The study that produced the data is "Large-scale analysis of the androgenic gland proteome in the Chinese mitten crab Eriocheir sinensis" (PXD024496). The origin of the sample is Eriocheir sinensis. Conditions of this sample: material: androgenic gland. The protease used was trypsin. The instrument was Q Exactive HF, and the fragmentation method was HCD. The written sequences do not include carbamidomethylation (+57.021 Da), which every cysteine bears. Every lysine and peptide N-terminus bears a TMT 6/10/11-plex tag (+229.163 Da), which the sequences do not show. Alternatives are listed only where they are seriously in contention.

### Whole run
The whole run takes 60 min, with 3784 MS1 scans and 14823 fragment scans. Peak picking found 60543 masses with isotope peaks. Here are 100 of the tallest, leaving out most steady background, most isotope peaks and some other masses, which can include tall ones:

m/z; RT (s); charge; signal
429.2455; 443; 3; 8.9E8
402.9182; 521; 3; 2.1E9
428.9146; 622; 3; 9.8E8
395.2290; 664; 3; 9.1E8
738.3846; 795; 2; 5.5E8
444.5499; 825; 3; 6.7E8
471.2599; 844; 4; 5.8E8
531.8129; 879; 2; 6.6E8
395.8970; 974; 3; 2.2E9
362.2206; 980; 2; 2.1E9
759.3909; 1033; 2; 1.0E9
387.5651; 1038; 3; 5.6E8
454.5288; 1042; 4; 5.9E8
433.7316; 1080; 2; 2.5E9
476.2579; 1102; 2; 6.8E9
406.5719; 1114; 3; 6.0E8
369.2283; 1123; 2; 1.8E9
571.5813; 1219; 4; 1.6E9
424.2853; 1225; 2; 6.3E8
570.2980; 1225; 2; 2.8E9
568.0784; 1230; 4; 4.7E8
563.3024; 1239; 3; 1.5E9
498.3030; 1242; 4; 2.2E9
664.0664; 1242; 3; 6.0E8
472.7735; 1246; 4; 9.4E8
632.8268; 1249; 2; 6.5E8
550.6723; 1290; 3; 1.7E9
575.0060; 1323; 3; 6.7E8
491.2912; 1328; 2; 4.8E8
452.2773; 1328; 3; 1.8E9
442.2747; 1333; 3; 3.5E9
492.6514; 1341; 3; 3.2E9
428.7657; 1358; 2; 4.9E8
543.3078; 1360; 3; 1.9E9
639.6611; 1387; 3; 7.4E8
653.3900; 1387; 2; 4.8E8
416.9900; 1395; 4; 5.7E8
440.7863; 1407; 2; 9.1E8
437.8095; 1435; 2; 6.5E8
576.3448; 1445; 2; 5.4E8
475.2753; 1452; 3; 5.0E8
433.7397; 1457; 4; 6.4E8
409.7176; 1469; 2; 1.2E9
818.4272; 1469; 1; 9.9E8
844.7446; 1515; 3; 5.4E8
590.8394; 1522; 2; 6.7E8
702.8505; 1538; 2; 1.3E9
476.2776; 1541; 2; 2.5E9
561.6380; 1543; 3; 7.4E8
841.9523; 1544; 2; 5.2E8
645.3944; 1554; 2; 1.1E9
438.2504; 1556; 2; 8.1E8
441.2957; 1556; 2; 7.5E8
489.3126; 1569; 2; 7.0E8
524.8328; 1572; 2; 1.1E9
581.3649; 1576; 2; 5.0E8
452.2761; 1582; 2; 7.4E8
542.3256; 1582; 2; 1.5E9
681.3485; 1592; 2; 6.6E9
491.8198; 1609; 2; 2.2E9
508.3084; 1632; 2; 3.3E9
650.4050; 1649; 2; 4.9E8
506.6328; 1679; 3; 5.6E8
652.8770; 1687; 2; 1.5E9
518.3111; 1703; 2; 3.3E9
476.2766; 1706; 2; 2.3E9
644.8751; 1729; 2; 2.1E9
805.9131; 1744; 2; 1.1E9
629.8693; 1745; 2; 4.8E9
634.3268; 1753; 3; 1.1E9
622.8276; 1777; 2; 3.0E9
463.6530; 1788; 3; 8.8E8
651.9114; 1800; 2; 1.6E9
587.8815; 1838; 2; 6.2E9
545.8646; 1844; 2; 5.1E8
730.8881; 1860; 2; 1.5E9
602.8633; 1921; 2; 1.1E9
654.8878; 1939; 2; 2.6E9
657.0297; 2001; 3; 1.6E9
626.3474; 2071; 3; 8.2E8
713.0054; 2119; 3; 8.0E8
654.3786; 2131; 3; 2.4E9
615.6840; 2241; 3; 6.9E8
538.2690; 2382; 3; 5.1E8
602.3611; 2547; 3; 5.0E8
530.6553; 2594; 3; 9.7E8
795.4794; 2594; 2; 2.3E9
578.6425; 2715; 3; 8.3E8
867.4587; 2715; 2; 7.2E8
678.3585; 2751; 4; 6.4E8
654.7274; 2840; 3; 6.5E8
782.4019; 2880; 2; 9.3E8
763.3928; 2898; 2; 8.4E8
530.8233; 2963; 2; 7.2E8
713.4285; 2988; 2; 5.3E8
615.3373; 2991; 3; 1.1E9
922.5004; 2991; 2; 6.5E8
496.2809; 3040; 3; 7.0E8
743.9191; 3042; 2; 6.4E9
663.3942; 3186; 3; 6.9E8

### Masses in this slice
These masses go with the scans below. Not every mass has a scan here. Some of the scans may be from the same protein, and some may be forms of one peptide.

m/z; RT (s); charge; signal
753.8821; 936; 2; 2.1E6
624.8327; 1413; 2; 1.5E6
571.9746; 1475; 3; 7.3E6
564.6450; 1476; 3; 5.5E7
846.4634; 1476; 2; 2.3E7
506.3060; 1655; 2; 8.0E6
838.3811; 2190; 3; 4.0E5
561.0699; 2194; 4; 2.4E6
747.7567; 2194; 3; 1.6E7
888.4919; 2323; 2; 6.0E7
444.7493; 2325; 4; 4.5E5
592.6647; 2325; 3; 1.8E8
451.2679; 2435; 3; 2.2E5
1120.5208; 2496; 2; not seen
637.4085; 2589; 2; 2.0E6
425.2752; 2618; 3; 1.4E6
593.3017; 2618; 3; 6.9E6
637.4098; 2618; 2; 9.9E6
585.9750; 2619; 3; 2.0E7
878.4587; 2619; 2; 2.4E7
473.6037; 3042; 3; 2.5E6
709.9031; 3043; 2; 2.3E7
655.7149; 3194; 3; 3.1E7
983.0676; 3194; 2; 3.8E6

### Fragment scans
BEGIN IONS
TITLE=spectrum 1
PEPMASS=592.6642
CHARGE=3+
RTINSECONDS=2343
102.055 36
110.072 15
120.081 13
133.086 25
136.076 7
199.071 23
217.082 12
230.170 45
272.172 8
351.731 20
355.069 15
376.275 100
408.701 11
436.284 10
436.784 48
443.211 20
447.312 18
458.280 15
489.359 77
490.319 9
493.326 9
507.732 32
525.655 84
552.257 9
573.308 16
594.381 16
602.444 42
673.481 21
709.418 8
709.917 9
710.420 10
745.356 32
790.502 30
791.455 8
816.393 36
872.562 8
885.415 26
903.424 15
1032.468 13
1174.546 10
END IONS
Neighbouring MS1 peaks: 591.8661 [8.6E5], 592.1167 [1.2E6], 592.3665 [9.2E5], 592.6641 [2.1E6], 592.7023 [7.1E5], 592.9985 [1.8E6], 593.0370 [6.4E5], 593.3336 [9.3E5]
Sequence: EVN[+0.9840]GDASEAALLK
Estimated confidence: 0.99
Peak identities: y1 376.275, y2 489.359, y3 602.444, y4 673.481, b2 458.280, b3 573.308, b5 745.356, b6 816.393, b7 903.424, b8 1032.468, b10 1174.546, b7-H2O 885.415, int. SE-H2O 199.071, int. SE 217.082, immonium E 102.055, tag ion 230.170

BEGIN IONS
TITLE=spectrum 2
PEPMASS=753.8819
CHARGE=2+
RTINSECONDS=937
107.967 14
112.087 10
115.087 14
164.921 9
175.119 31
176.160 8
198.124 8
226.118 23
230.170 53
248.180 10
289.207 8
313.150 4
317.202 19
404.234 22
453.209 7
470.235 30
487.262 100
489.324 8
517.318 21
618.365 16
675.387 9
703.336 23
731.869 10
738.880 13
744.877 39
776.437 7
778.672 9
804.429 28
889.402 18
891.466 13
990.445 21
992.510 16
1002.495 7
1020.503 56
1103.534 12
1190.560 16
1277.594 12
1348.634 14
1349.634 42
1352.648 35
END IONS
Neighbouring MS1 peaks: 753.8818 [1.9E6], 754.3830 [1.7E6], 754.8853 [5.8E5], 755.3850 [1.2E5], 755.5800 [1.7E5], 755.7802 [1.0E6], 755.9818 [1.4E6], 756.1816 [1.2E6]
Sequence: SSLTGESEPQSR
Estimated confidence: 0.99
Peak identities: y1 175.119, y4 487.262, y6 703.336, y8 889.402, y9 990.445, y10 1103.534, y11 1190.560, b1 317.202, b2 404.234, b3 517.318, b4 618.365, b5 675.387, b6 804.429, b7 891.466, b8 1020.503, y4-NH3 470.235, b8-H2O 1002.495, a1 289.207, a3 489.324, a6 776.437, a8 992.510, p-H2O++ 744.877, int. PQ-CO 198.124, int. PQ 226.118, int. PQS 313.150, immonium R-NH3 112.087, tag ion 230.170

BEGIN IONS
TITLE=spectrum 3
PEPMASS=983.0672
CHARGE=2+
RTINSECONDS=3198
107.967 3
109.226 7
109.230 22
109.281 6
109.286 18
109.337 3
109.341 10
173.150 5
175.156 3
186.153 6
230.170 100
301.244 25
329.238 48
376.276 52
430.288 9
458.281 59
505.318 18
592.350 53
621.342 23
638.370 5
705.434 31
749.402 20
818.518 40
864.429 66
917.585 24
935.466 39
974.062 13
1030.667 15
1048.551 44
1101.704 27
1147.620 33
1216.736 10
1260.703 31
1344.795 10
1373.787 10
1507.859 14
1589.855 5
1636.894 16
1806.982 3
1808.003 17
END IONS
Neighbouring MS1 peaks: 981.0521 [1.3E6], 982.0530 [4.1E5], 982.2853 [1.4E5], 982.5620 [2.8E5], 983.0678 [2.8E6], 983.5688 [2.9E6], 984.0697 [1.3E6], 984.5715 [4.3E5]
Sequence: VEYQDALVLLSEK
Estimated confidence: 0.99
Peak identities: y1 376.276, y2 505.318, y3 592.350, y4 705.434, y5 818.518, y6 917.585, y7 1030.667, y8 1101.704, y9 1216.736, y10 1344.795, y11 1507.859, y12 1636.894, b1 329.238, b2 458.281, b3 621.342, b4 749.402, b5 864.429, b6 935.466, b7 1048.551, b8 1147.620, b9 1260.703, b10 1373.787, b12 1589.855, a1 301.244, a2 430.288, p-H2O++ 974.062, tag ion 230.170

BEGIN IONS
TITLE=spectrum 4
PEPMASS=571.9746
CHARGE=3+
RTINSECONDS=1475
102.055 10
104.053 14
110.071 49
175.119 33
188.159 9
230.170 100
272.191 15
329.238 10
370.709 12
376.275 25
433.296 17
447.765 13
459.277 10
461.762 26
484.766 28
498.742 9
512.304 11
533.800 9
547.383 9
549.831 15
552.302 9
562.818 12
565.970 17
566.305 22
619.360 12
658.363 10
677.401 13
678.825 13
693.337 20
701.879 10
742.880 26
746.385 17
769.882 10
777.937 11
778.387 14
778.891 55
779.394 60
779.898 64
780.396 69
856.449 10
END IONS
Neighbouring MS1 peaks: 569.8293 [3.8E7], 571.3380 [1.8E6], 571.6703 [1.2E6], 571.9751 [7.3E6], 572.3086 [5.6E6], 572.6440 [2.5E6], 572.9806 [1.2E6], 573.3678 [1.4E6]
Sequence: unknown

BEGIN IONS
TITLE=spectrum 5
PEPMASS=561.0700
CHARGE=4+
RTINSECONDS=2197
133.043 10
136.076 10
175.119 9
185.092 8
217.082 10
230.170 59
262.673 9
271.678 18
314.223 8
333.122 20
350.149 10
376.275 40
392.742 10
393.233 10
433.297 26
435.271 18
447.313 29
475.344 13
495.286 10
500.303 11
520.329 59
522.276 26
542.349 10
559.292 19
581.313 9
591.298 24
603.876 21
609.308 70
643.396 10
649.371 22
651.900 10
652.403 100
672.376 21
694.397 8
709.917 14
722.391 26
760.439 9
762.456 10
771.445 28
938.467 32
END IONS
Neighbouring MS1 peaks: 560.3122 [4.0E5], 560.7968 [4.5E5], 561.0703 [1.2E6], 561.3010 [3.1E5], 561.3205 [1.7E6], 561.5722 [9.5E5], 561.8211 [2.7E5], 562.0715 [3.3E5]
Sequence: YESLTDPSKLESGK
Estimated confidence: 0.99
Peak identities: y1 376.275, y2 433.297, y3 520.329, y4 649.371, y5 762.456, y7++ 603.876, y8++ 652.403, y8+++ 435.271, y9++ 709.917, y10++ 760.439, b1 393.233, b2 522.276, b3 609.308, b4 722.391, b6 938.467, y8-H2O++ 643.396, b3-H2O 591.298, a3 581.313, a4 694.397, int. PS 185.092, int. ES 217.082, int. PSK 542.349, immonium Y 136.076, tag ion 230.170

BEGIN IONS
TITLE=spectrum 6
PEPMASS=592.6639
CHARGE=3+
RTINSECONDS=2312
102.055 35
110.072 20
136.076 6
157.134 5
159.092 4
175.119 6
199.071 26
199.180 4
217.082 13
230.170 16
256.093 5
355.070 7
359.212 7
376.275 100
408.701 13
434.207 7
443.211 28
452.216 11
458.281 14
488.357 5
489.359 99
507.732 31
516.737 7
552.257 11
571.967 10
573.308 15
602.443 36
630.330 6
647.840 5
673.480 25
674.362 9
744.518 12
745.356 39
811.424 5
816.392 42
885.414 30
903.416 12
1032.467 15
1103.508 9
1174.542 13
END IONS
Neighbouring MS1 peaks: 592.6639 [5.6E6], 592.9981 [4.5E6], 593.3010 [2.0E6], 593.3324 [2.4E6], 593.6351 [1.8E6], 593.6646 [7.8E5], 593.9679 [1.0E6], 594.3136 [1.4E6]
The same precursor as scan 1. Recurring here: that scan's b5, b6, b8, b10, y1, y2, y3 and y4.
Sequence: EVN[+0.9840]GDASEAALLK
Estimated confidence: 0.99
Peak identities: y1 376.275, y2 489.359, y3 602.443, y4 673.480, y5 744.518, b1 359.212, b2 458.281, b3 573.308, b4 630.330, b5 745.356, b6 816.392, b8 1032.467, b9 1103.508, b10 1174.542, b7-H2O 885.414, int. SE-H2O 199.071, int. SE 217.082, immonium E 102.055, tag ion 230.170

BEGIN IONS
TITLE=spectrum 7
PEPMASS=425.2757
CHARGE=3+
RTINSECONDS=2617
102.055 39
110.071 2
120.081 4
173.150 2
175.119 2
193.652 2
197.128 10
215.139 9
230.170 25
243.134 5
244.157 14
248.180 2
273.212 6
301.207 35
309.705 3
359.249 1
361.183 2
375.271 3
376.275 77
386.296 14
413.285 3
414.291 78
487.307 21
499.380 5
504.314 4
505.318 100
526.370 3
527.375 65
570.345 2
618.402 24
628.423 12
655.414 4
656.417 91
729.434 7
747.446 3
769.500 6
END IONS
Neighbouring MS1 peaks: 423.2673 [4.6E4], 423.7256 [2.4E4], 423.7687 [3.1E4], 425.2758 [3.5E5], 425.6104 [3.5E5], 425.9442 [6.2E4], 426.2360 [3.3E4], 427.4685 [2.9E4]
Sequence: AILEIEK
Estimated confidence: 0.99
Peak identities: y1 376.275, y2 505.318, y3 618.402, y3++ 309.705, y4 747.446, y6++ 487.307, b1 301.207, b2 414.291, b3 527.375, b4 656.417, b5 769.500, y1-NH3 359.249, y2-H2O++ 244.157, y4-H2O 729.434, a1 273.212, a2 386.296, a3 499.380, a4 628.423, int. LE-CO 215.139, int. LE 243.134, immonium E 102.055, tag ion 230.170

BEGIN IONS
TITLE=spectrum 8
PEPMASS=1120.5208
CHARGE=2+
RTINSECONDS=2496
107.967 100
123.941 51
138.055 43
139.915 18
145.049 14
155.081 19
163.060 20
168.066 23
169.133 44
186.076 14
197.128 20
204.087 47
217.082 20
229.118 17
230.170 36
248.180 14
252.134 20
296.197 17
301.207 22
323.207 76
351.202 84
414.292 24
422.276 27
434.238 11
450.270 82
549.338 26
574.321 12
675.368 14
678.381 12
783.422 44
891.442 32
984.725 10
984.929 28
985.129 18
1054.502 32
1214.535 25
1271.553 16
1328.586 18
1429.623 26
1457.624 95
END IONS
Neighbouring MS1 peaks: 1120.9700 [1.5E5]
Sequence: AICTSEYCGGEPGPVVVES
Estimated confidence: 0.99
Peak identities: y8 783.422, b1 301.207, b2 414.292, b3 574.321, b4 675.368, b6 891.442, b7 1054.502, b8 1214.535, b9 1271.553, b10 1328.586, b11 1457.624, y2-H2O 217.082, a11 1429.623, int. PGP 252.134, int. PVV 296.197, int. PGPV 351.202, int. PGPVV 450.270, int. PGPVVV 549.338, tag ion 230.170

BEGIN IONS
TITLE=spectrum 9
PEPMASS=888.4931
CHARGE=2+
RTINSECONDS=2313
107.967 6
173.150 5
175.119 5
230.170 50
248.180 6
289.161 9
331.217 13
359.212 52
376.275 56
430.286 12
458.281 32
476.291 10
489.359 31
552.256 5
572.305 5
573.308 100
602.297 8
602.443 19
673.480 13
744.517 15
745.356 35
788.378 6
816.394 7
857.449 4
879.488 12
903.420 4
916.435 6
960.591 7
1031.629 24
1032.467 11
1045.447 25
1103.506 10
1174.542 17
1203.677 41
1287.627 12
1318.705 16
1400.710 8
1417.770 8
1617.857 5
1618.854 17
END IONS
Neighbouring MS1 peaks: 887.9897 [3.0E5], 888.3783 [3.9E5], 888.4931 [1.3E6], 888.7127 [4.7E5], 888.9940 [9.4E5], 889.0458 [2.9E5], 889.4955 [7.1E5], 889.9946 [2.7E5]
Same neutral mass as scan 1, at another charge. The peaks in common include scan 1's b6, b7, b8, b10, y1, y2, y3 and y4.
Sequence: EVN[+0.9840]GDASEAALLK
Estimated confidence: 0.99
Peak identities: y1 376.275, y2 489.359, y3 602.443, y4 673.480, y5 744.517, y7 960.591, y8 1031.629, y10 1203.677, y11 1318.705, y12 1417.770, b1 359.212, b2 458.281, b3 573.308, b5 745.356, b6 816.394, b7 903.420, b8 1032.467, b9 1103.506, b10 1174.542, b11 1287.627, b12 1400.710, a1 331.217, a2 430.286, p-H2O++ 879.488, tag ion 230.170

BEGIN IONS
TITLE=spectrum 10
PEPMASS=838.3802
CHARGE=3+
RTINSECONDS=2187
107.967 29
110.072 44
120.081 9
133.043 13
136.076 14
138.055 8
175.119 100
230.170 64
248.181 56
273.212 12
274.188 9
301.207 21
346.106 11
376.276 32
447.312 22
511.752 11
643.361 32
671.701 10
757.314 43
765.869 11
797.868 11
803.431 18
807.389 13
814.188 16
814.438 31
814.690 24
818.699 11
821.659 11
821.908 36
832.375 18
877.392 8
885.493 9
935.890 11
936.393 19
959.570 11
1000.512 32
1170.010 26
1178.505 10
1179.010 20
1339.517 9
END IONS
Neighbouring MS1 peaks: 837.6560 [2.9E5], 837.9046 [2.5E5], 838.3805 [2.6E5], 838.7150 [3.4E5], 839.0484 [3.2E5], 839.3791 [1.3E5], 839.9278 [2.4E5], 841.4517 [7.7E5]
Sequence: not identified

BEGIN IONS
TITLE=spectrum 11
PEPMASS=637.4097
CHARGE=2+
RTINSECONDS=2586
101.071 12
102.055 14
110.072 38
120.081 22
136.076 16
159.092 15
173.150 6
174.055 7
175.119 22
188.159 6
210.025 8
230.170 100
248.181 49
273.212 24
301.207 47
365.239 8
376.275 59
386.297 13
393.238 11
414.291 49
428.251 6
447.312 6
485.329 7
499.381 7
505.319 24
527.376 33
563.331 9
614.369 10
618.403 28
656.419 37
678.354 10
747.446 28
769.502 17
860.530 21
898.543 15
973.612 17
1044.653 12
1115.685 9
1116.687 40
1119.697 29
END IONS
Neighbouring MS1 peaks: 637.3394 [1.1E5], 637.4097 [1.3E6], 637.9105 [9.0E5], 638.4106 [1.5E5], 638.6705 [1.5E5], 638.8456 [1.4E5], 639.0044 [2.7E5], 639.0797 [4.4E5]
The same neutral mass as scan 7, in a different charge state. The peaks in common include scan 7's b2, b3, b4, b5, y1, y2, y3 and y4.
Sequence: AILEIEK
Estimated confidence: 0.98
Peak identities: y1 376.275, y2 505.319, y3 618.403, y4 747.446, y5 860.530, y6 973.612, b1 301.207, b2 414.291, b3 527.376, b4 656.419, b5 769.502, b6 898.543, a1 273.212, a2 386.297, a3 499.381, immonium E 102.055, tag ion 230.170

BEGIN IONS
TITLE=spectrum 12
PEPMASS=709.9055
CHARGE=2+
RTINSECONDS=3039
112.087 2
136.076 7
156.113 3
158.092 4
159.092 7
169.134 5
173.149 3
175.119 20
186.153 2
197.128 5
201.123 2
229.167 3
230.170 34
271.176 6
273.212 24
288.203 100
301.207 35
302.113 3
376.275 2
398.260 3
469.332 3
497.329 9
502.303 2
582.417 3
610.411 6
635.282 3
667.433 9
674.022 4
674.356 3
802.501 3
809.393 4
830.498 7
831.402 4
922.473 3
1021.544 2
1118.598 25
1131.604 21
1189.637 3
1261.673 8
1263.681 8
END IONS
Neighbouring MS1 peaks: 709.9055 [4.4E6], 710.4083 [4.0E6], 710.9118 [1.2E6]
Sequence: APVLGYWDIR
Estimated confidence: 0.99
Peak identities: y1 175.119, y2 288.203, y6 809.393, y7 922.473, y8 1021.544, y9 1118.598, b1 301.207, b2 398.260, b3 497.329, b4 610.411, b5 667.433, b6 830.498, b8 1131.604, y1-NH3 158.092, y2-NH3 271.176, a1 273.212, a3 469.332, a4 582.417, a6 802.501, int. PV-CO 169.134, int. PV 197.128, int. WD 302.113, immonium R-NH3 112.087, immonium Y 136.076, immonium W 159.092, tag ion 230.170

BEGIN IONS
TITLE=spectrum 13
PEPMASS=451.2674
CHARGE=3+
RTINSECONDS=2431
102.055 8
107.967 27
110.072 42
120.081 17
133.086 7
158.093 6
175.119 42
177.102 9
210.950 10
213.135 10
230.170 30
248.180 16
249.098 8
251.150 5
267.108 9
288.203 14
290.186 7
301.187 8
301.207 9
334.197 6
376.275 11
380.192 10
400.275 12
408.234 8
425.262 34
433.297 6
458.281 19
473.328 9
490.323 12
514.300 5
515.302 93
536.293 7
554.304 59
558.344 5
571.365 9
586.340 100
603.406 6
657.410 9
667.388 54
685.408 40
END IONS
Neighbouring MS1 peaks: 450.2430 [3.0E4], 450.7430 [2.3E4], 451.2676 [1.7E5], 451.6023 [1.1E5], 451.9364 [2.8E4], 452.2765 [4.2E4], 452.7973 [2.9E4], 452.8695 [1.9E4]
Sequence: AVDAVIEHLR
Estimated confidence: 0.99
Peak identities: y1 175.119, y2 288.203, y3 425.262, y3++ 213.135, y4 554.304, y5 667.388, y5++ 334.197, b1 301.207, b2 400.275, b3 515.302, b4 586.340, b5 685.408, y1-NH3 158.093, y3-NH3 408.234, y4-H2O 536.293, a4 558.344, a5 657.410, int. EH-H2O 249.098, int. HL 251.150, int. EH 267.108, int. IEH 380.192, immonium E 102.055, immonium H 110.072, tag ion 230.170

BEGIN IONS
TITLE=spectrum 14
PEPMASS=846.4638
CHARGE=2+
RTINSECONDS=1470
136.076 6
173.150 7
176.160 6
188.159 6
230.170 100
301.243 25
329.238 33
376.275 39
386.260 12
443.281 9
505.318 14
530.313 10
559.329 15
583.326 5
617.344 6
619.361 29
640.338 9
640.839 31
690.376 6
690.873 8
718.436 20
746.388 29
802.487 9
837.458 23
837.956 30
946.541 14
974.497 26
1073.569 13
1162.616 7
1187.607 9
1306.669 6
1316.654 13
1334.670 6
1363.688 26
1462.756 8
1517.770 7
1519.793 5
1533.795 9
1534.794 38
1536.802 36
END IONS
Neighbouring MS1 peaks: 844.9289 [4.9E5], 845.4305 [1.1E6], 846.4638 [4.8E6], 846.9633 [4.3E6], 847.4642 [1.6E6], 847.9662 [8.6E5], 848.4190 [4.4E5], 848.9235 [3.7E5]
Sequence: VGGSSEVEVNEK
Estimated confidence: 0.99
Peak identities: y1 376.275, y2 505.318, y3 619.361, y4 718.436, y6 946.541, y8 1162.616, y10 1306.669, y11 1363.688, b1 329.238, b2 386.260, b3 443.281, b4 530.313, b5 617.344, b6 746.388, b8 974.497, b9 1073.569, b10 1187.607, b11 1316.654, a1 301.243, p-H2O++ 837.458, p-NH3++ 837.956, tag ion 230.170

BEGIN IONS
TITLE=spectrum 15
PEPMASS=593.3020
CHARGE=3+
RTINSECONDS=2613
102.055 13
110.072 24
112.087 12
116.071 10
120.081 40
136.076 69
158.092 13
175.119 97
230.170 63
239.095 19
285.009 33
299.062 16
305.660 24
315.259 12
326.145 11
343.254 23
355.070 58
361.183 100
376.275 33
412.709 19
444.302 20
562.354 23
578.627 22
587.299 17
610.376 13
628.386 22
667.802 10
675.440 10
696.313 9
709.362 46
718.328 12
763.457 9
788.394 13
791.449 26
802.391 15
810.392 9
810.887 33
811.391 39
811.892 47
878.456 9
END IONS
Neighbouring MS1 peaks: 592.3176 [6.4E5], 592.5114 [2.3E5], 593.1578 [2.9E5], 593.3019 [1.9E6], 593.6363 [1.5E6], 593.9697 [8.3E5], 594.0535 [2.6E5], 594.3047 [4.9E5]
Sequence: ITPSYVAFTADGER, carrying a sodium ion in place of a proton (+21.982 Da) at an undetermined site
Estimated confidence: 0.40
Could also be: something unlisted 0.60
Peak identities: y1 175.119, y3 361.183, y12++ 667.802, y13++ 718.328, b1 343.254, b2 444.302, b4 628.386, b5 791.449, y1-NH3 158.092, b4-H2O 610.376, a1 315.259, a5 763.457, p-H2O+++ 587.299, immonium E 102.055, immonium R-NH3 112.087, immonium F 120.081, immonium Y 136.076, tag ion 230.170

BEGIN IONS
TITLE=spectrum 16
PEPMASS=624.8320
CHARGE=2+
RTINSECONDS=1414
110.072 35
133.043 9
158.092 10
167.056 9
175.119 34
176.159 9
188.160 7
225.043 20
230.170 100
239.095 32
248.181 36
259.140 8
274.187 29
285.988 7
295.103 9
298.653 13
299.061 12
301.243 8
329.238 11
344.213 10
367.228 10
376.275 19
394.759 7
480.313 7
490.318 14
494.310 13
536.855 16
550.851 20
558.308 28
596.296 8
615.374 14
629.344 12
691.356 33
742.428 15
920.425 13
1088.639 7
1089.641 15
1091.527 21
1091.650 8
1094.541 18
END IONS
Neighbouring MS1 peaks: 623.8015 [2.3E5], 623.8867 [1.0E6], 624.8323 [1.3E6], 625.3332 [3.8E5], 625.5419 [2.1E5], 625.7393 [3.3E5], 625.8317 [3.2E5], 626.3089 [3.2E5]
Sequence: VNDALCATR
Estimated confidence: 0.98
Peak identities: y1 175.119, y6 691.356, y8 920.425, b1 329.238, b3 558.308, b4 629.344, b5 742.428, y1-NH3 158.092, y2-NH3 259.140, a1 301.243, immonium C(cam) 133.043, tag ion 230.170

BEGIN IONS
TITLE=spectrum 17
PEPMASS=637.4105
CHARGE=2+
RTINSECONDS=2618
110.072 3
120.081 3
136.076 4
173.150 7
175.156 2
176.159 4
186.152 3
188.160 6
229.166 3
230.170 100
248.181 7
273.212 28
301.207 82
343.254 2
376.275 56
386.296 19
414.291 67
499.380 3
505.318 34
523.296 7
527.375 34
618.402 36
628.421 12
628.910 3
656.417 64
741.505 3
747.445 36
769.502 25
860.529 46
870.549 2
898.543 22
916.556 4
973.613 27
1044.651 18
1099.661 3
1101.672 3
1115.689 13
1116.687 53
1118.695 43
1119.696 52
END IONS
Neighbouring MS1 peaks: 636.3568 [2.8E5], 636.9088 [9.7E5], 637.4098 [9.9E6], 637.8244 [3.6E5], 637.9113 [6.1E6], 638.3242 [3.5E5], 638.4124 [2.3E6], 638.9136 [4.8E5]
Same neutral mass as scan 7, at another charge and at about the same time. Recurring here: scan 7's b2, b3, b4, b5, y1, y2, y3 and y4.
Sequence: AILEIEK
Estimated confidence: 0.98
Peak identities: y1 376.275, y2 505.318, y3 618.402, y4 747.445, y5 860.529, y6 973.613, b1 301.207, b2 414.291, b3 527.375, b4 656.417, b5 769.502, b6 898.543, a1 273.212, a2 386.296, a3 499.380, a4 628.421, a5 741.505, a6 870.549, tag ion 230.170

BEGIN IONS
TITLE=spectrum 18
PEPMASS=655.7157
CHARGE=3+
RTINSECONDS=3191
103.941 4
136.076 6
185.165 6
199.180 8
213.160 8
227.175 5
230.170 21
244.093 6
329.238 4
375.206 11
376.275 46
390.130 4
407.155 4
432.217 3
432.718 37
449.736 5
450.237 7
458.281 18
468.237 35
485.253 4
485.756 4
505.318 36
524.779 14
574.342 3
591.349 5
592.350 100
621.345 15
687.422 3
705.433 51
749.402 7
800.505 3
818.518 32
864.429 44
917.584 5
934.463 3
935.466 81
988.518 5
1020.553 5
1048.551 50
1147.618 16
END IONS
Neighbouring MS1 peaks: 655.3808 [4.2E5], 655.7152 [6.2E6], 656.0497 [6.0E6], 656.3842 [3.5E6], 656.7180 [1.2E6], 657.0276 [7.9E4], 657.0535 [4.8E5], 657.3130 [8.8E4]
Same neutral mass as scan 3, in a different charge state and at about the same time. The peaks in common include scan 3's b7, b8, y1, y2, y3, y4, y5 and y6.
Sequence: VEYQDALVLLSEK
Estimated confidence: 0.99
Peak identities: y1 376.275, y2 505.318, y3 592.350, y4 705.433, y5 818.518, y6 917.584, b1 329.238, b2 458.281, b3 621.345, b4 749.402, b5 864.429, b6 935.466, b7 1048.551, b8 1147.618, y3-H2O 574.342, y4-H2O 687.422, y5-H2O 800.505, a7 1020.553, int. LV-CO 185.165, int. LL-CO 199.180, int. LV 213.160, int. LL 227.175, int. QD 244.093, int. YQD 407.155, immonium Y 136.076, tag ion 230.170

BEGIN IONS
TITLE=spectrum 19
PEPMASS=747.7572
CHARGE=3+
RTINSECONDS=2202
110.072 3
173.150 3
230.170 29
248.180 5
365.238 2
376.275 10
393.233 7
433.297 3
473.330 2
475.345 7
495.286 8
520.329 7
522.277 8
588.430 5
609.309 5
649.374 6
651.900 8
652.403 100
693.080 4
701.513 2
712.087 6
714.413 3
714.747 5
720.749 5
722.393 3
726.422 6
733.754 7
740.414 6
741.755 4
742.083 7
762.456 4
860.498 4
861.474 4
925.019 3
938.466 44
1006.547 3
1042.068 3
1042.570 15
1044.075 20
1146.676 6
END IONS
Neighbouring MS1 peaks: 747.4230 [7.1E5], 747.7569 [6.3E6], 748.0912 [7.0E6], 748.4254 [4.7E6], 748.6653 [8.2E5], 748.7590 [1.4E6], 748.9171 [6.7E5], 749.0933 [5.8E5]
Same neutral mass as scan 5, in a different charge state and at about the same time. The peaks in common include scan 5's b4, b6, y1, y2, y3, y4, y5 and y8++.
Sequence: YESLTDPSKLESGK
Estimated confidence: 0.99
Peak identities: y1 376.275, y2 433.297, y3 520.329, y4 649.374, y5 762.456, y8++ 652.403, y12++ 860.498, y13++ 925.019, b1 393.233, b2 522.277, b3 609.309, b4 722.393, b6 938.466, b9++ 740.414, b11++ 861.474, a1 365.238, p-H2O+++ 741.755, p-NH3+++ 742.083, tag ion 230.170

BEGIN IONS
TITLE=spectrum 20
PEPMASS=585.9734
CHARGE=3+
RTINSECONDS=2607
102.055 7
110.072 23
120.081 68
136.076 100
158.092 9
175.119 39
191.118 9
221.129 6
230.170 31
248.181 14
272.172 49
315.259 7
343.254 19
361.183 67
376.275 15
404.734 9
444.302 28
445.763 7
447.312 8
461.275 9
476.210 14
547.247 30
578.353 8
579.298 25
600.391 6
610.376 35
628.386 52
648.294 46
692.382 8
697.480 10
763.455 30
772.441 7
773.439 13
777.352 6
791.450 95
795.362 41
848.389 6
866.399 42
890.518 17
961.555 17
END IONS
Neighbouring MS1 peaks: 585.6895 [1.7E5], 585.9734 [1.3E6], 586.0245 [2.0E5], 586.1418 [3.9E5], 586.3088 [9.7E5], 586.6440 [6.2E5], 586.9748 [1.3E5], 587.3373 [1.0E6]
Sequence: ITPSYVAFTADGER
Estimated confidence: 0.99
Peak identities: y1 175.119, y3 361.183, y4 476.210, y5 547.247, y6 648.294, y7 795.362, y8 866.399, b1 343.254, b2 444.302, b4 628.386, b5 791.450, b6 890.518, b7 961.555, y1-NH3 158.092, y7-H2O 777.352, y8-H2O 848.389, b4-H2O 610.376, b5-H2O 773.439, a1 315.259, a4 600.391, a5 763.455, immonium E 102.055, immonium F 120.081, immonium Y 136.076, tag ion 230.170

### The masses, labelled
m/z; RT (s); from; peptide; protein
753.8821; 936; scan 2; SSLTGESEPQSR; Sodium/potassium-transporting ATPase subunit alpha (R4VGQ9)
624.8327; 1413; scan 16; VNDALCATR; HSP60
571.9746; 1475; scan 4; no label; -
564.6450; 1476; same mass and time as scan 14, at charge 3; VGGSSEVEVNEK; HSP60
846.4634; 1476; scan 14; VGGSSEVEVNEK; HSP60
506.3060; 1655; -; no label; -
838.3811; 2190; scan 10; no label; -
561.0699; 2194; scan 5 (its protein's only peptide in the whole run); YESLTDPSKLESGK; HSP90 (rests on one peptide)
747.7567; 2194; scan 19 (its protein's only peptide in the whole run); YESLTDPSKLESGK; HSP90 (rests on one peptide)
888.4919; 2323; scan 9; EVN[+0.9840]GDASEAALLK; Sodium/potassium-transporting ATPase subunit alpha (R4VGQ9)
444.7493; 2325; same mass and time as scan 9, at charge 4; EVN[+0.9840]GDASEAALLK; Sodium/potassium-transporting ATPase subunit alpha (R4VGQ9)
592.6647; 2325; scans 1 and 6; EVN[+0.9840]GDASEAALLK; Sodium/potassium-transporting ATPase subunit alpha (R4VGQ9)
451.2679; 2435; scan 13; AVDAVIEHLR; HSP60
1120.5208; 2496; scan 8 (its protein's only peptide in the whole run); AICTSEYCGGEPGPVVVES; Pacifastin (B7SSU2) (rests on one peptide)
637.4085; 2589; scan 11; AILEIEK; Ras-like protein (A0AAU7EBN4)
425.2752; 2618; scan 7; AILEIEK; Ras-like protein (A0AAU7EBN4)
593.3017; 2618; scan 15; ITPSYVAFTADGER and a sodium ion in place of a proton (+21.982 Da), position not fixed by the fragments (only a guess); HSC70-3, if the peptide is right
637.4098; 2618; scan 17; AILEIEK; Ras-like protein (A0AAU7EBN4)
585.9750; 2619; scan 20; ITPSYVAFTADGER; HSC70-3
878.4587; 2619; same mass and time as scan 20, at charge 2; ITPSYVAFTADGER; HSC70-3
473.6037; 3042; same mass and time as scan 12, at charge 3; APVLGYWDIR; GST
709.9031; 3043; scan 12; APVLGYWDIR; GST
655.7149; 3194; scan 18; VEYQDALVLLSEK; HSP60
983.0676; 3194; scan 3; VEYQDALVLLSEK; HSP60

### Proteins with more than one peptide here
- Scans 1, 2, 6 and 9: 2 peptides of Sodium/potassium-transporting ATPase subunit alpha (R4VGQ9, Eriocheir sinensis). These scans cover residues 230-241 and 460-472 of its 1037 residues.
- Scans 3, 13, 14, 16 and 18: 4 peptides of Heat shock protein 60 (HSP60, A0A0H4ADE0, Eriocheir sinensis). These scans cover residues 146-155, 236-248, 405-416 and 420-428 of its 577 residues.